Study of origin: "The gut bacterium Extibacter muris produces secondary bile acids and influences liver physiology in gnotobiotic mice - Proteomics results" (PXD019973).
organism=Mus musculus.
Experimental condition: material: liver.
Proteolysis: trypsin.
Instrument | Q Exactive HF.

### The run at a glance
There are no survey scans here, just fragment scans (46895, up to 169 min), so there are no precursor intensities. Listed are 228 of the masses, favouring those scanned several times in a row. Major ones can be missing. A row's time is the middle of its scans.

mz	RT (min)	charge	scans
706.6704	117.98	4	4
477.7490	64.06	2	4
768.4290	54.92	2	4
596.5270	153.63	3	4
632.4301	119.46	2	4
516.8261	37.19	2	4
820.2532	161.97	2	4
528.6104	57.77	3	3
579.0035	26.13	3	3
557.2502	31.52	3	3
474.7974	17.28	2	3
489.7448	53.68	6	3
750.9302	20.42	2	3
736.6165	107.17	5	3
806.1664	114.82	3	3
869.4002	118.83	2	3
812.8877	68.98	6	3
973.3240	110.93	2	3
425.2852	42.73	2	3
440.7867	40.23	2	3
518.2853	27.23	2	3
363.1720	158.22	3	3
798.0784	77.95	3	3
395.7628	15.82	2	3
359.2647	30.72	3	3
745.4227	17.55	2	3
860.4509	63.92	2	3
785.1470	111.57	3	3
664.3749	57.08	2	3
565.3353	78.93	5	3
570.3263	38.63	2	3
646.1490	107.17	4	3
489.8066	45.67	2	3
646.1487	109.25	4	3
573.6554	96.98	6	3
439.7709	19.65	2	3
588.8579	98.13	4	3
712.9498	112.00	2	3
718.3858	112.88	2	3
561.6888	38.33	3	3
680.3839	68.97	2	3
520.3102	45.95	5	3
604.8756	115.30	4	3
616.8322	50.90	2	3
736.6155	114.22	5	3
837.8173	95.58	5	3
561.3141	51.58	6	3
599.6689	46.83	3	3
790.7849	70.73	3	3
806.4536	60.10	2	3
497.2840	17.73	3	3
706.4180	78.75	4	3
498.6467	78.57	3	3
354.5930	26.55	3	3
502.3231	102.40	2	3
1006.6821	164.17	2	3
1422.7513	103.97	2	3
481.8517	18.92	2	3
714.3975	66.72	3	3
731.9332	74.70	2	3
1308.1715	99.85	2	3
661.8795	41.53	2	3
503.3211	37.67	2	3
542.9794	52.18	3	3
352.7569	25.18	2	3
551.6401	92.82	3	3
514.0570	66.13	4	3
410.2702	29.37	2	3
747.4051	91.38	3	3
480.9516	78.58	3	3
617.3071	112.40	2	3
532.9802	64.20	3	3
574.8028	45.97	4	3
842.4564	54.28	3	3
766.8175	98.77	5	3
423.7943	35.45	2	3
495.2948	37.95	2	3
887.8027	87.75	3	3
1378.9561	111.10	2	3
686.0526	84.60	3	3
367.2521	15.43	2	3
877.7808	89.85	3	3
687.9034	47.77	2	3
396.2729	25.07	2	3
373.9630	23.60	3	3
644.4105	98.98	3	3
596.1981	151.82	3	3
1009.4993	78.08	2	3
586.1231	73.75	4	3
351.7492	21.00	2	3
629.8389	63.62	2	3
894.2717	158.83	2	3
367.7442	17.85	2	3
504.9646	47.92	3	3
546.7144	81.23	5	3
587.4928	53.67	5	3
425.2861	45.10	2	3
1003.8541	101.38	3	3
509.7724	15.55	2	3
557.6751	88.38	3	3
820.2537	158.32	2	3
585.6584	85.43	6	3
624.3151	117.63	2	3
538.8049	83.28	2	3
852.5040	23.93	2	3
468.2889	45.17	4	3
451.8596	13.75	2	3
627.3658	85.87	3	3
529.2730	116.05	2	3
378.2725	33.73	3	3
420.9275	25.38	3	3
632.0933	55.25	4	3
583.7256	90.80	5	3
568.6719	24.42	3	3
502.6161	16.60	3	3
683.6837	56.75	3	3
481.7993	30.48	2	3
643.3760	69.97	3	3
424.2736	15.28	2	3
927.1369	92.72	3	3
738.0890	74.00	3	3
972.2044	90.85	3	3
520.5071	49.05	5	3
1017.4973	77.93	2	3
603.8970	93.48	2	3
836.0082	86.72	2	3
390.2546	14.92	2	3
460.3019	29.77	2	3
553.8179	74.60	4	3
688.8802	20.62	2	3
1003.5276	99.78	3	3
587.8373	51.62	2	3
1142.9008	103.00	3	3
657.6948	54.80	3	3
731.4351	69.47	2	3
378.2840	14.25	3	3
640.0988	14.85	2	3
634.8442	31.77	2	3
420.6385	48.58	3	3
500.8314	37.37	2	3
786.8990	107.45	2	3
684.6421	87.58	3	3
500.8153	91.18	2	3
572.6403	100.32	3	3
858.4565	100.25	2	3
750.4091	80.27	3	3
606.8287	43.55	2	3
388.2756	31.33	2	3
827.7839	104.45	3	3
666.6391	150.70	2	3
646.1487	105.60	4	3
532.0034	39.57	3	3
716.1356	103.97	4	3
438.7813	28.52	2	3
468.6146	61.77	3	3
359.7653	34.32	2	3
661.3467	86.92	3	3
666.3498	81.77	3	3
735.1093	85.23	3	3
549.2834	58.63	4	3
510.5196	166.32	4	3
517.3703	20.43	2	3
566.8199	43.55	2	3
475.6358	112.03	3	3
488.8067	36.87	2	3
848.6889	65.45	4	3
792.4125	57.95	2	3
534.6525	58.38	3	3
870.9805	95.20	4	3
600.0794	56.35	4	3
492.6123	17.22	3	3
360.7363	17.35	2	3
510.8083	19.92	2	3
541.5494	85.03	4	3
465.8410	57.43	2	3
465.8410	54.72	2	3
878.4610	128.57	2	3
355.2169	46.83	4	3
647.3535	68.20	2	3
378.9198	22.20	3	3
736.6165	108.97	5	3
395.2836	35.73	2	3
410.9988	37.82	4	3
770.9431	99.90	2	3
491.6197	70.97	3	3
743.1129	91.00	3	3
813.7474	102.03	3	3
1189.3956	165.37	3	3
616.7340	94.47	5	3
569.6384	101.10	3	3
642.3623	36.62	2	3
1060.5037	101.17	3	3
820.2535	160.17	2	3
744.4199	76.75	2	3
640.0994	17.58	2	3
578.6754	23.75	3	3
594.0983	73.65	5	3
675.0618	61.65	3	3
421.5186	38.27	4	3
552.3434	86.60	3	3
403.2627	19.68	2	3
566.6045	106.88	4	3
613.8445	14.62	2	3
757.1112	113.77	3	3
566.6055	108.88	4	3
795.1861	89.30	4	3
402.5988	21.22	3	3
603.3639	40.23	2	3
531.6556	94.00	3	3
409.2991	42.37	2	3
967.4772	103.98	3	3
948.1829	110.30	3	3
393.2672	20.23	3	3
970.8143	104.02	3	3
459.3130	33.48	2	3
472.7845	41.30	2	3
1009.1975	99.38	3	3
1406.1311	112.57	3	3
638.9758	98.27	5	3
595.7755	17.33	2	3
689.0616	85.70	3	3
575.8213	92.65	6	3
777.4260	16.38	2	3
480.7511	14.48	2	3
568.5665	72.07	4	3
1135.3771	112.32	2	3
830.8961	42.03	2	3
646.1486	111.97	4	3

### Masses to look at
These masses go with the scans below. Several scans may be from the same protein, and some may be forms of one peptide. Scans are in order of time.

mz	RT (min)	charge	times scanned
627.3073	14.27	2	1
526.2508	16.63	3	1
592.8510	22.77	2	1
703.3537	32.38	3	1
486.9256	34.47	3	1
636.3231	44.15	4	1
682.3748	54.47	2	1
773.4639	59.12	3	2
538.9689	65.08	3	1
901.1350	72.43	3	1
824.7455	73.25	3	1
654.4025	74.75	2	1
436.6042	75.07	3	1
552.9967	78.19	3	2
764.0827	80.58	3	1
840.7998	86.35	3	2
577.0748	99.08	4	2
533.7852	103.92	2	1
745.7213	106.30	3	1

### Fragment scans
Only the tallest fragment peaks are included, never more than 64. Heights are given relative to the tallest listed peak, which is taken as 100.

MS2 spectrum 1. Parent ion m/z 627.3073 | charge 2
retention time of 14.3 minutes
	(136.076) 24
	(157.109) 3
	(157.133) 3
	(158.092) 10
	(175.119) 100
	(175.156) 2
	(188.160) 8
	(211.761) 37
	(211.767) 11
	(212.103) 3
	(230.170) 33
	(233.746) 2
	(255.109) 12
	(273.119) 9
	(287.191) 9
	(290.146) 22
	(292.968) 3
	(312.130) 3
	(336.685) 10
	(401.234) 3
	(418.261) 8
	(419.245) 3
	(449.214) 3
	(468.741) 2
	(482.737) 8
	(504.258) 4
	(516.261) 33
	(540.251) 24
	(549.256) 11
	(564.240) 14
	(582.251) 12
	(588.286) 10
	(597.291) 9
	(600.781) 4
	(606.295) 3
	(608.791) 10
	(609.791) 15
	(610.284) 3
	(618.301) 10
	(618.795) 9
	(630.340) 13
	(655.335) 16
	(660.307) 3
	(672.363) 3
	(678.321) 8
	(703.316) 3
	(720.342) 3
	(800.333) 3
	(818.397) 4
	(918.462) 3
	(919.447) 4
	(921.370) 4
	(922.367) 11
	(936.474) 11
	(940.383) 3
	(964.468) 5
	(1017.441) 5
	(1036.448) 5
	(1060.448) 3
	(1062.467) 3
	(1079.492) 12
Likeliest peptide: [TMT6plex]-GGGDRYEDR (secure, 99%)
Explained peaks:
ion	m/z
y1	175.12
y2	290.15
y4	582.25
b1	287.19
b3	401.23
b4	516.26
b5	672.36
b5++	336.69
b7	964.47
b7++	482.74
b8	1079.49
b8++	540.25
y1-H2O	157.11
y1-NH3	158.09
y2-NH3	273.12
y4-H2O	564.24
y5-H2O	720.34
b5-NH3	655.34
b6-NH3	818.40
b8-NH3	1062.47
a7	936.47
precursor-H2O++	618.30
precursor-NH3++	618.80
internal-RYE	449.21
imm. Y	136.08
intact tag	230.17

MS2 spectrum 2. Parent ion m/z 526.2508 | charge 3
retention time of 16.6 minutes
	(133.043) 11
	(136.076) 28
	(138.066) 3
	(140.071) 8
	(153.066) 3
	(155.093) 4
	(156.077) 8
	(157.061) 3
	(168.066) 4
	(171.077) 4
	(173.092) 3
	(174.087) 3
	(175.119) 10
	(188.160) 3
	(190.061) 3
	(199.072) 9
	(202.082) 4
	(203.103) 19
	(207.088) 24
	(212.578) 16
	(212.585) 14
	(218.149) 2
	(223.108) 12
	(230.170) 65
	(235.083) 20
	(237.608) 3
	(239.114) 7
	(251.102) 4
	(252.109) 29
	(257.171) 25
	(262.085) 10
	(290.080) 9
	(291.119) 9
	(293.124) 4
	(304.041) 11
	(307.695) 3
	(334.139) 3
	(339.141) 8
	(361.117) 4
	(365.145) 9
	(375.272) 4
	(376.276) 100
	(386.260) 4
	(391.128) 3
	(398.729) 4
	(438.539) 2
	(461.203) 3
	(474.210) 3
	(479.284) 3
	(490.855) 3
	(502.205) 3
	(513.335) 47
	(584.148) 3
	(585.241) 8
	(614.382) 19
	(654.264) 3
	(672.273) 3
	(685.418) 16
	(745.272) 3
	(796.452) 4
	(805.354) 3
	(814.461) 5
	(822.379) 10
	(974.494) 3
Likeliest peptide: HNSYTC[Carbamidomethyl]EATHK[TMT6plex] (secure, 99%)
Explained peaks:
ion	m/z
y1	376.28
y2	513.34
y2++	257.17
y3	614.38
y3++	307.70
y4	685.42
y5	814.46
y6	974.49
b2	252.11
b3	339.14
b4	502.21
y5-H2O	796.45
y5-H2O++	398.73
b2-NH3	235.08
b5-H2O	585.24
b5-H2O++	293.12
b6-H2O	745.27
a4	474.21
internal-AT	173.09
internal-NS-CO	174.09
internal-NS	202.08
internal-SY-CO	223.11
internal-TH	239.11
internal-SY	251.10
internal-TC[Carbamidomethyl]	262.09
internal-C[Carbamidomethyl]E	290.08
internal-C[Carbamidomethyl]EA	361.12
internal-NSY	365.15
internal-TC[Carbamidomethyl]E	391.13
imm. C(cam)	133.04
imm. Y	136.08
intact tag	230.17

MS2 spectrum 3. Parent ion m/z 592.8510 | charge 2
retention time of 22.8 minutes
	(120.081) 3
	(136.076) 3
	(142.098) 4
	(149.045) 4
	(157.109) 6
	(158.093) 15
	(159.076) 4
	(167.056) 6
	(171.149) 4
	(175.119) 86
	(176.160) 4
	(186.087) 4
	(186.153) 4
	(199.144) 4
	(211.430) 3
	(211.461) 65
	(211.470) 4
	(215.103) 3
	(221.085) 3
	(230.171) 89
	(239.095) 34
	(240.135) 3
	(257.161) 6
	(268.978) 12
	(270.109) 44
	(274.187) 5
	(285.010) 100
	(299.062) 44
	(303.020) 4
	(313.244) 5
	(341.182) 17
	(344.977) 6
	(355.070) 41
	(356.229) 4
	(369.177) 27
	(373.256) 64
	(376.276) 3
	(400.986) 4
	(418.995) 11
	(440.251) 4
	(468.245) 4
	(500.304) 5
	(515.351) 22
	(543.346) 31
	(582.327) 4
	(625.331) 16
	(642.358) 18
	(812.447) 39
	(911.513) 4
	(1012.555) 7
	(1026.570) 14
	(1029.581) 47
Likeliest peptide: ANK[TMT6plex]PGDVVR (secure, 99%)
Explained peaks:
ion	m/z
y1	175.12
y2	274.19
y3	373.26
y6	642.36
b2	186.09
b3	543.35
b6	812.45
b7	911.51
y1-H2O	157.11
y2-NH3	257.16
y3-NH3	356.23
y6-NH3	625.33
a2	158.09
a3	515.35
internal-PGD	270.11
internal-PGDV	369.18
internal-PGDVV	468.25
intact tag	230.17

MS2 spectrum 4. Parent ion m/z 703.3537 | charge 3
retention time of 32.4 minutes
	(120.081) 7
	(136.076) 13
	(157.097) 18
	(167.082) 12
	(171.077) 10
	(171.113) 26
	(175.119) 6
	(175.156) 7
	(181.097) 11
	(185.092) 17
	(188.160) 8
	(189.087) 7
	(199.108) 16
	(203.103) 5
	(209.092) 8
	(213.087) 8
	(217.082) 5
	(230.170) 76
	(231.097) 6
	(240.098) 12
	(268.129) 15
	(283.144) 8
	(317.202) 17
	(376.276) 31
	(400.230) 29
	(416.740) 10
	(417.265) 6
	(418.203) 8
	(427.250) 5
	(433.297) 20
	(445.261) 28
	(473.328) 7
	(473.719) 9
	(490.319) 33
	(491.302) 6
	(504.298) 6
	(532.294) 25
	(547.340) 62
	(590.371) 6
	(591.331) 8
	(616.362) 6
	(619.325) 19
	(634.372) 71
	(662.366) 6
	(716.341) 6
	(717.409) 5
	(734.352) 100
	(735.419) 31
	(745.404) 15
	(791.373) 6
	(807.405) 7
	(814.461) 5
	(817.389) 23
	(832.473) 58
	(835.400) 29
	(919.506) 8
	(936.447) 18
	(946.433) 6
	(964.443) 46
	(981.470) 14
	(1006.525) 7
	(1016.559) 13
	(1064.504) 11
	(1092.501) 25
Likeliest peptide: [TMT6plex]-SQSSDTEQPSPTSGGGK[TMT6plex] (secure, 99%)
Explained peaks:
ion	m/z
y1	376.28
y2	433.30
y3	490.32
y4	547.34
y5	634.37
y6	735.42
y7	832.47
y7++	416.74
y8	919.51
y9	1016.56
b1	317.20
b2	445.26
b3	532.29
b4	619.33
b5	734.35
b6	835.40
b7	964.44
b8	1092.50
y5-H2O	616.36
y6-H2O	717.41
y7-H2O	814.46
b2-H2O	427.25
b5-H2O	716.34
b6-H2O	817.39
b7-H2O	946.43
a2	417.27
a3	504.30
a4	591.33
a6	807.41
a7	936.45
a8	1064.50
internal-PS-CO	157.10
internal-PS-H2O	167.08
internal-TS-H2O	171.08
internal-PT-CO	171.11
internal-PT-H2O	181.10
internal-PS	185.09
internal-TS	189.09
internal-PT	199.11
internal-TE-CO	203.10
internal-TE-H2O	213.09
internal-DT	217.08
internal-TE	231.10
intact tag	230.17

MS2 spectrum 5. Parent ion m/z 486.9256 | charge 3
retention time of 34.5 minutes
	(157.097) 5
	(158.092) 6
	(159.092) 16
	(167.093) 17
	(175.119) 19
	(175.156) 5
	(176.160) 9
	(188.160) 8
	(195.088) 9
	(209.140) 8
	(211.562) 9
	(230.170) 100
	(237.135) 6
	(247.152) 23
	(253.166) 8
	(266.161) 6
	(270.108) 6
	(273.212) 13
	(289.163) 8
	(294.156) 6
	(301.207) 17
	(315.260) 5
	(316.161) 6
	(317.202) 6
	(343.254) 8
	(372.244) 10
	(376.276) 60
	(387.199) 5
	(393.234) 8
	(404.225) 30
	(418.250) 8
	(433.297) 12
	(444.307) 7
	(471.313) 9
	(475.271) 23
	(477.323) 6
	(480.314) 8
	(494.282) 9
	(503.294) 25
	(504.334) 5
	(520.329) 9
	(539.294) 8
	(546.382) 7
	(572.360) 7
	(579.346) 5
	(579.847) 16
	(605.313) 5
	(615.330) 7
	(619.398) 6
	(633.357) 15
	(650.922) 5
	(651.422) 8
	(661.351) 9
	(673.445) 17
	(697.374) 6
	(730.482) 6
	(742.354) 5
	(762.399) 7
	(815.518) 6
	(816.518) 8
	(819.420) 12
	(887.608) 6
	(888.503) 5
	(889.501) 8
Likeliest peptide: [TMT6plex]-STGWTGHVAGTR (secure, 99%)
Explained peaks:
ion	m/z
y1	175.12
y4	404.23
y5	503.29
y7	697.37
b1	317.20
b2	418.25
b3	475.27
b4	661.35
b5	762.40
b6	819.42
y1-NH3	158.09
y3-NH3	316.16
y4-NH3	387.20
a4	633.36
internal-GHV	294.16
imm. W	159.09
intact tag	230.17

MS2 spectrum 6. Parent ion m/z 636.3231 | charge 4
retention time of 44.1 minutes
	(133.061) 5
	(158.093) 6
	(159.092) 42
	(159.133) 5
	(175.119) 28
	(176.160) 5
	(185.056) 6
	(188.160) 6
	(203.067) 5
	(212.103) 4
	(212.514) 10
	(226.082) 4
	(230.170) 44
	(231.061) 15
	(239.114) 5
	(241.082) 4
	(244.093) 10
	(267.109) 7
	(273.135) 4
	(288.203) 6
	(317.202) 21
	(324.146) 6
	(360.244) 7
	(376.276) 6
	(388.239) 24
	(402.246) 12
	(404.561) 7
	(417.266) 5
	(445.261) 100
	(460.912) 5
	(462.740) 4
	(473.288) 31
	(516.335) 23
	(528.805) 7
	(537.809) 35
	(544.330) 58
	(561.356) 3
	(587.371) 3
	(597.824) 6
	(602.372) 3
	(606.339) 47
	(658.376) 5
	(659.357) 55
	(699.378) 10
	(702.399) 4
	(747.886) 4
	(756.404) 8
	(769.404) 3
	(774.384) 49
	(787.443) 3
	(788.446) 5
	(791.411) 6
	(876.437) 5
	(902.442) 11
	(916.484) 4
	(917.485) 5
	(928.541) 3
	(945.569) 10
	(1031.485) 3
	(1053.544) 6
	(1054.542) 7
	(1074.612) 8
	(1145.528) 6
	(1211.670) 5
Likeliest peptide: [TMT6plex]-SAGVDDQENWHEGK[TMT6plex]ENIR (secure, 99%)
Explained peaks:
ion	m/z
y1	175.12
y2	288.20
y3	402.25
y6	945.57
y6++	473.29
y7	1074.61
y7++	537.81
y8	1211.67
y8++	606.34
y8+++	404.56
y9++	699.38
y10++	756.40
b1	317.20
b2	388.24
b3	445.26
b4	544.33
b5	659.36
b6	774.38
b7	902.44
b8	1031.49
b9	1145.53
y1-NH3	158.09
y6-NH3	928.54
y7-H2O++	528.81
y8-NH3++	597.82
y10-NH3++	747.89
y12-NH3++	876.44
a2	360.24
a3	417.27
a4	516.34
internal-DD-CO	203.07
internal-DD	231.06
internal-HE-CO	239.11
internal-DQ	244.09
internal-HE	267.11
internal-WH	324.15
internal-GK[TMT6plex]EN	658.38
imm. W	159.09
intact tag	230.17

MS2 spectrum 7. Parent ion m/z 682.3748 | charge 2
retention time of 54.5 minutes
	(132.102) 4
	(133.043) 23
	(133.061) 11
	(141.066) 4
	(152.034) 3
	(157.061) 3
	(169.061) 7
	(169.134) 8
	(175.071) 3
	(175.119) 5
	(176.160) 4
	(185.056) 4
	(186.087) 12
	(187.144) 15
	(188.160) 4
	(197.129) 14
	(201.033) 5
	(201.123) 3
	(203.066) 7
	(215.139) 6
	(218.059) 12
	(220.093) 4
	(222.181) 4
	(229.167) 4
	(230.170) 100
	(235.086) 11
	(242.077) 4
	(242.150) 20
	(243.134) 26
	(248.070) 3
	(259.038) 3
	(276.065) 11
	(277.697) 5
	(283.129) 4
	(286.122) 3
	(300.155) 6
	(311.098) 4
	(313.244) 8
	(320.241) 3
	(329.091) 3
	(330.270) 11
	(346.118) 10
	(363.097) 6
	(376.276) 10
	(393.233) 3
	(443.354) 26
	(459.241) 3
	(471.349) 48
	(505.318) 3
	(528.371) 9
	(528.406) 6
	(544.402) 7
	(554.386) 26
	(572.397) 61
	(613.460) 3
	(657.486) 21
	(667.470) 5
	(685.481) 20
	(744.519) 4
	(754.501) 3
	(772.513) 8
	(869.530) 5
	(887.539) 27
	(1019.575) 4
Likeliest peptide: K[TMT6plex]ITISDC[Carbamidomethyl]GQL (probable, 90%)
Explained peaks:
ion	m/z
y1	132.10
b2	471.35
b3	572.40
b4	685.48
b5	772.51
b6	887.54
y2-H2O	242.15
y2-NH3	243.13
y3-NH3	300.16
b3-H2O	554.39
b4-H2O	667.47
b5-H2O	754.50
b6-H2O	869.53
a1	330.27
a2	443.35
a3	544.40
a4	657.49
a5	744.52
internal-C[Carbamidomethyl]GQ	346.12
internal-SDC[Carbamidomethyl]	363.10
imm. C(cam)	133.04
intact tag	230.17

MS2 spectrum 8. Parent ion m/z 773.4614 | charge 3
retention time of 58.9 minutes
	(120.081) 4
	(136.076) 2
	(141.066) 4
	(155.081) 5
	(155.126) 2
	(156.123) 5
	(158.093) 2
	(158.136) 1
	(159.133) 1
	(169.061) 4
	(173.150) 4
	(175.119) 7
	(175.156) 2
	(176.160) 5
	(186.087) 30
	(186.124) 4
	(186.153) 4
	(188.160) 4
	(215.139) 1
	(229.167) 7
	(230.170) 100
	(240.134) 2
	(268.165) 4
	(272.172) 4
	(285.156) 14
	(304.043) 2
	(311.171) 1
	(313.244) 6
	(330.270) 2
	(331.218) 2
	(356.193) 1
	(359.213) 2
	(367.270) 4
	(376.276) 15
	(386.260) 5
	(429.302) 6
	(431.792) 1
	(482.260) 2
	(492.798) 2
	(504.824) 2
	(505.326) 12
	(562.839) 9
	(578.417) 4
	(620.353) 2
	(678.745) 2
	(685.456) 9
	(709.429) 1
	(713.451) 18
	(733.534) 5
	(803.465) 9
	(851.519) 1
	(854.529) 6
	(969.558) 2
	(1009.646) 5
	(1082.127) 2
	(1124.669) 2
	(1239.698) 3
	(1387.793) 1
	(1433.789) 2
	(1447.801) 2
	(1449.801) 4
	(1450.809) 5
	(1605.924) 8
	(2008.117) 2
Likeliest peptide: no confident match

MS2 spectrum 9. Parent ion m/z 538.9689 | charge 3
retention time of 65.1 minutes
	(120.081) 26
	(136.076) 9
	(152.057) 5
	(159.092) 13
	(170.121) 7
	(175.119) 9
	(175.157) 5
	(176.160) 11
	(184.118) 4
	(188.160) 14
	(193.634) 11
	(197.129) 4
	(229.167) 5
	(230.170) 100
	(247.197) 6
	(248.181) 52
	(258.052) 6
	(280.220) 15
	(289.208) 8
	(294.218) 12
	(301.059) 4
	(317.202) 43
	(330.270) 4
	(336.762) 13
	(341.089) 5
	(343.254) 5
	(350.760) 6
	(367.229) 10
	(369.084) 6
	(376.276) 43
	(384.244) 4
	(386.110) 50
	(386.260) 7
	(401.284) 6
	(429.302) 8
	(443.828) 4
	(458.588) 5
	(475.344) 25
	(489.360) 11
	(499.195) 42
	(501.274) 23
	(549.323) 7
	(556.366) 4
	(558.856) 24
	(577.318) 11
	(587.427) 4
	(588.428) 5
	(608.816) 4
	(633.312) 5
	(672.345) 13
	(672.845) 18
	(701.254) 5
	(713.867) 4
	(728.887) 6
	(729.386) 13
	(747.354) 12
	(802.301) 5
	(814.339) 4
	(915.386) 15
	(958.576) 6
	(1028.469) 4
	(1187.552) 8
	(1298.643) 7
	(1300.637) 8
Likeliest peptide: no reliable match

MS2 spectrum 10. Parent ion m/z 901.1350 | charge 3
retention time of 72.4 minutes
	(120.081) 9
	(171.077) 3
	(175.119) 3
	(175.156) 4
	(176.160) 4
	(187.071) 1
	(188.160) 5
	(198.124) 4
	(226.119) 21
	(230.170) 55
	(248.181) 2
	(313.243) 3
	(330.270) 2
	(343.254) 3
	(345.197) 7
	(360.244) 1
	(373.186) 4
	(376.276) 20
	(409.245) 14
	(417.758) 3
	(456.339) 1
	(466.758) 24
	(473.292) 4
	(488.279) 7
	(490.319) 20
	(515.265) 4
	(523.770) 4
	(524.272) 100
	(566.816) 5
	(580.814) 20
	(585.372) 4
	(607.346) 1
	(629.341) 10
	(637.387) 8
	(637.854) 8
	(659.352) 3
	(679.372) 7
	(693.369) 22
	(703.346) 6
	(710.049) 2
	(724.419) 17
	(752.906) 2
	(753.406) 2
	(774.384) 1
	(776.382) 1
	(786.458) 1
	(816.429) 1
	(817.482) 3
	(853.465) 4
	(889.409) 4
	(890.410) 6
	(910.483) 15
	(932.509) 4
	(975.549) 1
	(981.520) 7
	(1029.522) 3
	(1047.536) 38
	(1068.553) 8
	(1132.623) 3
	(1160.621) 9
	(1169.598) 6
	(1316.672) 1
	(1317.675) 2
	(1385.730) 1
Likeliest peptide: [TMT6plex]-DK[TMT6plex]DDDLPQFTSAGESFNK[TMT6plex] (secure, 99%)
Explained peaks:
ion	m/z
y1	376.28
y2	490.32
y3	637.39
y4	724.42
y5	853.47
y6	910.48
y7	981.52
y8	1068.55
y9	1169.60
y10	1316.67
b1	345.20
b3	817.48
b3++	409.25
b4	932.51
b4++	466.76
b5	1047.54
b5++	524.27
b6	1160.62
b6++	580.81
b7++	629.34
b8	1385.73
b8++	693.37
y2-NH3	473.29
b5-H2O	1029.52
b5-H2O++	515.27
a6	1132.62
internal-GE	187.07
internal-PQ-CO	198.12
internal-PQ	226.12
internal-PQF	373.19
internal-K[TMT6plex]DDD	703.35
imm. F	120.08
intact tag	230.17

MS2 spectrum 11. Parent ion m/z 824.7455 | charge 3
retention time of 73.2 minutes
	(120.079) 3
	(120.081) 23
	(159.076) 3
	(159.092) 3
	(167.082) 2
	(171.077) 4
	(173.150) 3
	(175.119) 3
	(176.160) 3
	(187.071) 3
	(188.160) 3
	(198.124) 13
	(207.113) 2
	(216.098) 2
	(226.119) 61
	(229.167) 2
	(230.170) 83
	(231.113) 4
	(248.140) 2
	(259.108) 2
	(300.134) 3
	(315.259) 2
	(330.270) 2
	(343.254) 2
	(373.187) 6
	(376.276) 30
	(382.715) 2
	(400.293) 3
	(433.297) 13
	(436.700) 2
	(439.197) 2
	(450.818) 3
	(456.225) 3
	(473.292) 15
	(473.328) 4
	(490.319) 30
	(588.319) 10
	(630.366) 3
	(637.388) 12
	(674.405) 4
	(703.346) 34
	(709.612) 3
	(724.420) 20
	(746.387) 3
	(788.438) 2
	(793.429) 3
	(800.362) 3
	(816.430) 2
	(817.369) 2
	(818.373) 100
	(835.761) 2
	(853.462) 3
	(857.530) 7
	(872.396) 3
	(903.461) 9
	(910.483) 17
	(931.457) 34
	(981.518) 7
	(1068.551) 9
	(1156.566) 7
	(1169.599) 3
Relative to scan 10, the neutral mass is about 229.17 Da lighter. Recurring here: scan 10's y2, y3, y4, y5, y6, y7, y8 and y9. Moved by the same mass: that scan's b3 to 588.32, b4 to 703.35, b5 to 818.37, b6 to 931.46, b8 to 1156.57.
Likeliest peptide: DK[TMT6plex]DDDLPQFTSAGESFNK[TMT6plex] (secure, 99%)
Explained peaks:
ion	m/z
y1	376.28
y2	490.32
y3	637.39
y4	724.42
y5	853.46
y6	910.48
y7	981.52
y8	1068.55
y9	1169.60
b2	473.29
b3	588.32
b4	703.35
b5	818.37
b6	931.46
b8	1156.57
b5-H2O	800.36
a6	903.46
internal-SA	159.08
internal-GE	187.07
internal-PQ-CO	198.12
internal-SAG	216.10
internal-PQ	226.12
internal-PQF	373.19
imm. F	120.08
intact tag	230.17

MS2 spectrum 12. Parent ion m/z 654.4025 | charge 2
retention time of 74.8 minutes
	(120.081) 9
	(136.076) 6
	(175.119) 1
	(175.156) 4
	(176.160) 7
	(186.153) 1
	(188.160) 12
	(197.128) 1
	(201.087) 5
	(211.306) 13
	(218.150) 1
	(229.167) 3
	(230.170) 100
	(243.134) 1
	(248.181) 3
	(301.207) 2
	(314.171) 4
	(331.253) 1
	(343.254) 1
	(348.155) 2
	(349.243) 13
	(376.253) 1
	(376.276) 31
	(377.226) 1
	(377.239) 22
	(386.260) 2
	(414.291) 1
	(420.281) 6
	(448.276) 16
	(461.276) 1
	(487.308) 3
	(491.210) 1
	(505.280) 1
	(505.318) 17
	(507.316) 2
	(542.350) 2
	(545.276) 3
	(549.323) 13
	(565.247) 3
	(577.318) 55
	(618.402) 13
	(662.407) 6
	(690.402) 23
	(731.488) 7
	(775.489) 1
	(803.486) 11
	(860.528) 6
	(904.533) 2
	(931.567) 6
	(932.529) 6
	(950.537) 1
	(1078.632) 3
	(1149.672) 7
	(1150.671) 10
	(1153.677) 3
Likeliest peptide: [TMT6plex]-FAEIIEK[TMT6plex] (secure, 99%)
Explained peaks:
ion	m/z
y1	376.28
y2	505.32
y3	618.40
y4	731.49
y5	860.53
y6	931.57
b1	377.24
b2	448.28
b3	577.32
b4	690.40
b5	803.49
b6	932.53
y2-H2O	487.31
a1	349.24
a2	420.28
a3	549.32
a4	662.41
a5	775.49
a6	904.53
internal-AE	201.09
internal-EI	243.13
internal-AEI	314.17
imm. F	120.08
intact tag	230.17

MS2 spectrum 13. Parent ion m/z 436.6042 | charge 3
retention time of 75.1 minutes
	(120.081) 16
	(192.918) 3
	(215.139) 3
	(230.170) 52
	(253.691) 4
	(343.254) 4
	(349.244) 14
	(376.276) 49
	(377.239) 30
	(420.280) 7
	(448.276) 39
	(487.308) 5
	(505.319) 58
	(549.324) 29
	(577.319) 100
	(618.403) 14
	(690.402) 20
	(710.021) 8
The same neutral mass as scan 12, in a different charge state and at about the same time. Recurring here: scan 12's b1, b2, b3, b4, y1, y2 and y3.
Likeliest peptide: [TMT6plex]-FAEIIEK[TMT6plex] (secure, 99%)
Explained peaks:
ion	m/z
y1	376.28
y2	505.32
y3	618.40
b1	377.24
b2	448.28
b3	577.32
b4	690.40
y2-H2O	487.31
a1	349.24
a2	420.28
a3	549.32
imm. F	120.08
intact tag	230.17

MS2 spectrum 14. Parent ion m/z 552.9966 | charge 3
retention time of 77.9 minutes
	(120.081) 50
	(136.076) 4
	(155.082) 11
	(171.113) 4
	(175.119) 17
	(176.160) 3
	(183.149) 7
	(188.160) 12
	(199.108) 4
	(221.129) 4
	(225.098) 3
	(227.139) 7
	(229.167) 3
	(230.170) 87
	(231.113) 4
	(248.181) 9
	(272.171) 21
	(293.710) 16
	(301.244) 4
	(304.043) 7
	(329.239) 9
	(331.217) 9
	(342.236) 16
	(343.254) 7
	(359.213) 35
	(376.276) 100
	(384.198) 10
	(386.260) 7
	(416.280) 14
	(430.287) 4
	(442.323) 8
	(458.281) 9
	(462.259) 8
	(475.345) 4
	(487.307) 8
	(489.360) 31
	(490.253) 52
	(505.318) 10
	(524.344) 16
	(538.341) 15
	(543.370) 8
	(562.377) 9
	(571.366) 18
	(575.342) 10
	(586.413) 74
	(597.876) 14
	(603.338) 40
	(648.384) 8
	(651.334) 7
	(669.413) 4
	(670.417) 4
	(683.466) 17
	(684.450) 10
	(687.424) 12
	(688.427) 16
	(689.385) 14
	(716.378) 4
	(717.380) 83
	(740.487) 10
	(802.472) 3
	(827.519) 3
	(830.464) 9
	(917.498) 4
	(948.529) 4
Likeliest peptide: [TMT6plex]-EMLNISGPPLK[TMT6plex] (secure, 99%)
Explained peaks:
ion	m/z
y1	376.28
y2	489.36
y3	586.41
y3++	293.71
y4	683.47
y4++	342.24
y5	740.49
y6	827.52
b1	359.21
b2	490.25
b3	603.34
b4	717.38
b5	830.46
b6	917.50
a1	331.22
a2	462.26
a3	575.34
a4	689.39
a5	802.47
internal-GP	155.08
intact tag	230.17

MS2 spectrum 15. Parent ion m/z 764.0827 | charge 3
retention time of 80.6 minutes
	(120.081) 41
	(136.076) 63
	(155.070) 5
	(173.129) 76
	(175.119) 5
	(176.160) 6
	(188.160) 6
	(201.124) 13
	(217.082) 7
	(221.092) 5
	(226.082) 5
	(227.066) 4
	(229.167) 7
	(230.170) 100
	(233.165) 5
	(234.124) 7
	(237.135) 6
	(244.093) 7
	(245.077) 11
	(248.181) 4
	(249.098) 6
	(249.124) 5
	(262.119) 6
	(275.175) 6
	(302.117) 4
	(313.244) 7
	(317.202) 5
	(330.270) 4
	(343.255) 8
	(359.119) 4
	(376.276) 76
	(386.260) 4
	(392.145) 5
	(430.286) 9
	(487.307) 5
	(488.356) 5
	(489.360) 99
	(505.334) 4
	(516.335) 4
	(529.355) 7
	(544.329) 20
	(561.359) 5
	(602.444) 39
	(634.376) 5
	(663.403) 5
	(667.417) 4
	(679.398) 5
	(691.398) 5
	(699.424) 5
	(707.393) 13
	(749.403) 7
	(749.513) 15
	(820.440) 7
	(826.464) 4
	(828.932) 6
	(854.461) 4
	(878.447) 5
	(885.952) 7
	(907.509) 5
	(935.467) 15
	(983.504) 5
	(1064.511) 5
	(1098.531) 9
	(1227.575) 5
Likeliest peptide: SIYGEK[TMT6plex]FEDENFILK[TMT6plex] (probable, 85%); alternatively something unlisted (outside chance, 15%)
Explained peaks:
ion	m/z
y1	376.28
y2	489.36
y3	602.44
y4	749.51
b2	201.12
b6	907.51
a2	173.13
internal-ED-CO	217.08
internal-YG	221.09
internal-EN-H2O	226.08
internal-ED-H2O	227.07
internal-NF-CO	234.12
internal-EN	244.09
internal-ED	245.08
internal-NF	262.12
internal-DEN	359.12
internal-FED	392.15
internal-EK[TMT6plex]	487.31
internal-K[TMT6plex]F	505.33
internal-GEK[TMT6plex]	544.33
internal-EK[TMT6plex]F	634.38
internal-GEK[TMT6plex]F	691.40
internal-YGEK[TMT6plex]	707.39
internal-K[TMT6plex]FED	749.40
imm. F	120.08
imm. Y	136.08
intact tag	230.17

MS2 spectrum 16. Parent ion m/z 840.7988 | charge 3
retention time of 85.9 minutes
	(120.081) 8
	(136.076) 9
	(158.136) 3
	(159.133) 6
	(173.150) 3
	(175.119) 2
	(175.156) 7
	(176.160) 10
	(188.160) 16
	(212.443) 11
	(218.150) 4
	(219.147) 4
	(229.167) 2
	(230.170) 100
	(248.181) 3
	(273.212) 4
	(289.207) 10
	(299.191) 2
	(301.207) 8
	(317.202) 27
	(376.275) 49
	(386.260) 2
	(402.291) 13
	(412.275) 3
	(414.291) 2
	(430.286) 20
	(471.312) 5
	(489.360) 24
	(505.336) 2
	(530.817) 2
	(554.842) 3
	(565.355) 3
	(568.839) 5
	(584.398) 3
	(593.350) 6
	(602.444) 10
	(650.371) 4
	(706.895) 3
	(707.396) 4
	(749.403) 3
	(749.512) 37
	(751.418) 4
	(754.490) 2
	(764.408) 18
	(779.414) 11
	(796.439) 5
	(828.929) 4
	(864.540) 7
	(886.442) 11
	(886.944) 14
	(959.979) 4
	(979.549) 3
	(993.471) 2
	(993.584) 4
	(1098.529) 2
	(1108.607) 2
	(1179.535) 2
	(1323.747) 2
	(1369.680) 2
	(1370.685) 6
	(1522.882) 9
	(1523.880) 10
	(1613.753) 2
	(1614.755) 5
Against scan 15, this peptide measures about 230.15 Da heavier. The peaks in common include that scan's y1, y2, y3 and y4.
Likeliest peptide: [TMT6plex]-SIYGEK[TMT6plex]FEDEN[Deamidated]FILK[TMT6plex] (secure, 99%)
Explained peaks:
ion	m/z
y1	376.28
y2	489.36
y3	602.44
y4	749.51
y5	864.54
y6	993.58
y7	1108.61
b1	317.20
b2	430.29
b3	593.35
b4	650.37
b5	779.41
b6++	568.84
b8++	706.90
b9++	764.41
b10++	828.93
b11++	886.44
b12++	959.98
b2-H2O	412.28
a1	289.21
a2	402.29
a3	565.36
a5	751.42
internal-K[TMT6plex]F	505.34
internal-YGEK[TMT6plex]	707.40
internal-K[TMT6plex]FED	749.40
imm. F	120.08
imm. Y	136.08
intact tag	230.17
b11++ 13C	886.94

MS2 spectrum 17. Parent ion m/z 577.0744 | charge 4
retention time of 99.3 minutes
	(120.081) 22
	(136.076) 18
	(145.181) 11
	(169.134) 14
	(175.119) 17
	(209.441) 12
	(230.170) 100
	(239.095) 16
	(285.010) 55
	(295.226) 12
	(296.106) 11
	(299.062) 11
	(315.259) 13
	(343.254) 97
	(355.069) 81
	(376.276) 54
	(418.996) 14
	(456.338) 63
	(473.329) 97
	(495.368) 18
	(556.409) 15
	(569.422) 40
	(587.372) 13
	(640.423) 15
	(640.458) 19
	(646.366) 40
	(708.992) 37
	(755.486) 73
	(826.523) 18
Likeliest peptide: [TMT6plex]-LILADALC[Carbamidomethyl]YAHTFNPK[TMT6plex] (secure, 99%)
Explained peaks:
ion	m/z
y1	376.28
y2	473.33
y3	587.37
b1	343.25
b2	456.34
b3	569.42
b4	640.46
b5	755.49
b6	826.52
a1	315.26
imm. F	120.08
imm. Y	136.08
intact tag	230.17

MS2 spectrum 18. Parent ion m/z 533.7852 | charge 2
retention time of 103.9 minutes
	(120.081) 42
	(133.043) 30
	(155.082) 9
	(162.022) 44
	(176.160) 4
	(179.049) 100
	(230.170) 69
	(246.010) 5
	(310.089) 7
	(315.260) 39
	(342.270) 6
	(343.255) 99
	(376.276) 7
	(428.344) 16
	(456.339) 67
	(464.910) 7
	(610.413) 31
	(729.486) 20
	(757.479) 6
Likeliest peptide: [TMT6plex]-IIPGFMC[Carbamidomethyl] (secure, 99%)
Explained peaks:
ion	m/z
y1	179.05
y2	310.09
b1	343.26
b2	456.34
b4	610.41
b5	757.48
a1	315.26
a2	428.34
a5	729.49
internal-PG	155.08
imm. F	120.08
imm. C(cam)	133.04
intact tag	230.17

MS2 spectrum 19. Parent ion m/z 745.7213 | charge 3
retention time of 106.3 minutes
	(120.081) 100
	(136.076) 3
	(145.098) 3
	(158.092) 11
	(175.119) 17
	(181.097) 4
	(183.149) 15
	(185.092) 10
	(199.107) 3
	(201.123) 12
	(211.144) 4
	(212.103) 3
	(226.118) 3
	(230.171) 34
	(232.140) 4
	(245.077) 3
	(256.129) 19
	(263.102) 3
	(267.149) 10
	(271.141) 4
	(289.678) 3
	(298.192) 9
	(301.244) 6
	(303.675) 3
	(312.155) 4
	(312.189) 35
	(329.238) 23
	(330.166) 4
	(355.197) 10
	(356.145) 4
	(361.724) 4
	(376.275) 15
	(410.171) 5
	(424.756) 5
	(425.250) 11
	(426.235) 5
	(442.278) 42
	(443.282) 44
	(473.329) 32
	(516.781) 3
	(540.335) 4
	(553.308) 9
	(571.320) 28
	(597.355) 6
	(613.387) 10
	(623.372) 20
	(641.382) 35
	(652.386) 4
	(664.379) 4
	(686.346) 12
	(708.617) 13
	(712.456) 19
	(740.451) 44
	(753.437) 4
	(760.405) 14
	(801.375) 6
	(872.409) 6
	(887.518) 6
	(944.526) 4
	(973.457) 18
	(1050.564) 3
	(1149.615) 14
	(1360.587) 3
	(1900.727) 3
Likeliest peptide: [TMT6plex]-VNPTVFFDITADDEPLGR (secure, 99%)
Explained peaks:
ion	m/z
y1	175.12
y2	232.14
y4	442.28
y5	571.32
y6	686.35
y7	801.38
y8	872.41
y9	973.46
b1	329.24
b2	443.28
b3	540.34
b4	641.38
b5	740.45
b6	887.52
b8	1149.62
y1-NH3	158.09
y4-NH3	425.25
y5-H2O	553.31
b4-H2O	623.37
a1	301.24
a4	613.39
a5	712.46
internal-PT-H2O	181.10
internal-PL-CO	183.15
internal-PT	199.11
internal-TV	201.12
internal-PL	211.14
internal-NP	212.10
internal-DE	245.08
internal-FD	263.10
internal-DIT-H2O	312.16
internal-DIT	330.17
internal-FFD	410.17
imm. F	120.08
intact tag	230.17

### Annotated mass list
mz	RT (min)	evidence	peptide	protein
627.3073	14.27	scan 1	[TMT6plex]-GGGDRYEDR	Eif4b
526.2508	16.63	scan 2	HNSYTC[Carbamidomethyl]EATHK[TMT6plex]	Igk
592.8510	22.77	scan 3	ANK[TMT6plex]PGDVVR	Lap3
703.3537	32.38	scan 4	[TMT6plex]-SQSSDTEQPSPTSGGGK[TMT6plex]	Eif4b
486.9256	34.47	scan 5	[TMT6plex]-STGWTGHVAGTR	Qprt
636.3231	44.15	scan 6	[TMT6plex]-SAGVDDQENWHEGK[TMT6plex]ENIR	Lap3
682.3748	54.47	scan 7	K[TMT6plex]ITISDC[Carbamidomethyl]GQL	Ppia
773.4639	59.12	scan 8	unknown	-
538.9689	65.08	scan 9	unknown	-
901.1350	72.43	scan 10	[TMT6plex]-DK[TMT6plex]DDDLPQFTSAGESFNK[TMT6plex]	Lap3
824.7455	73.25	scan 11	DK[TMT6plex]DDDLPQFTSAGESFNK[TMT6plex]	Lap3
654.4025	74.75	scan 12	[TMT6plex]-FAEIIEK[TMT6plex]	Lap3
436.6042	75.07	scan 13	[TMT6plex]-FAEIIEK[TMT6plex]	Lap3
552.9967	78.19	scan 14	[TMT6plex]-EMLNISGPPLK[TMT6plex]	Lap3
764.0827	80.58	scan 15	SIYGEK[TMT6plex]FEDENFILK[TMT6plex]	Ppia
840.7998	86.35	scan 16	[TMT6plex]-SIYGEK[TMT6plex]FEDEN[Deamidated]FILK[TMT6plex]	Ppia
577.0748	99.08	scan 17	[TMT6plex]-LILADALC[Carbamidomethyl]YAHTFNPK[TMT6plex]	Lap3
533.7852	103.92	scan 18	[TMT6plex]-IIPGFMC[Carbamidomethyl]	Ppia
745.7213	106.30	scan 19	[TMT6plex]-VNPTVFFDITADDEPLGR	Ppia

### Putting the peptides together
- Scans 1 and 4: 2 peptides of Eukaryotic translation initiation factor 4B (Eif4b, Q8BGD9). These scans cover residues 293-301 and 495-511 of its 611 residues.
- Scans 3, 6, 10, 11, 12, 13, 14 and 17: 6 peptides of Cytosol aminopeptidase (Lap3, Q9CPY7). These scans cover residues 44-61, 69-79, 105-122, 215-221, 343-351 and 369-384 of its 519 residues.
- Scans 7, 15, 16, 18 and 19: 4 peptides of Peptidyl-prolyl cis-trans isomerase A (Ppia, P17742). These scans cover residues 2-19, 56-62, 77-91 and 155-164 of its 164 residues.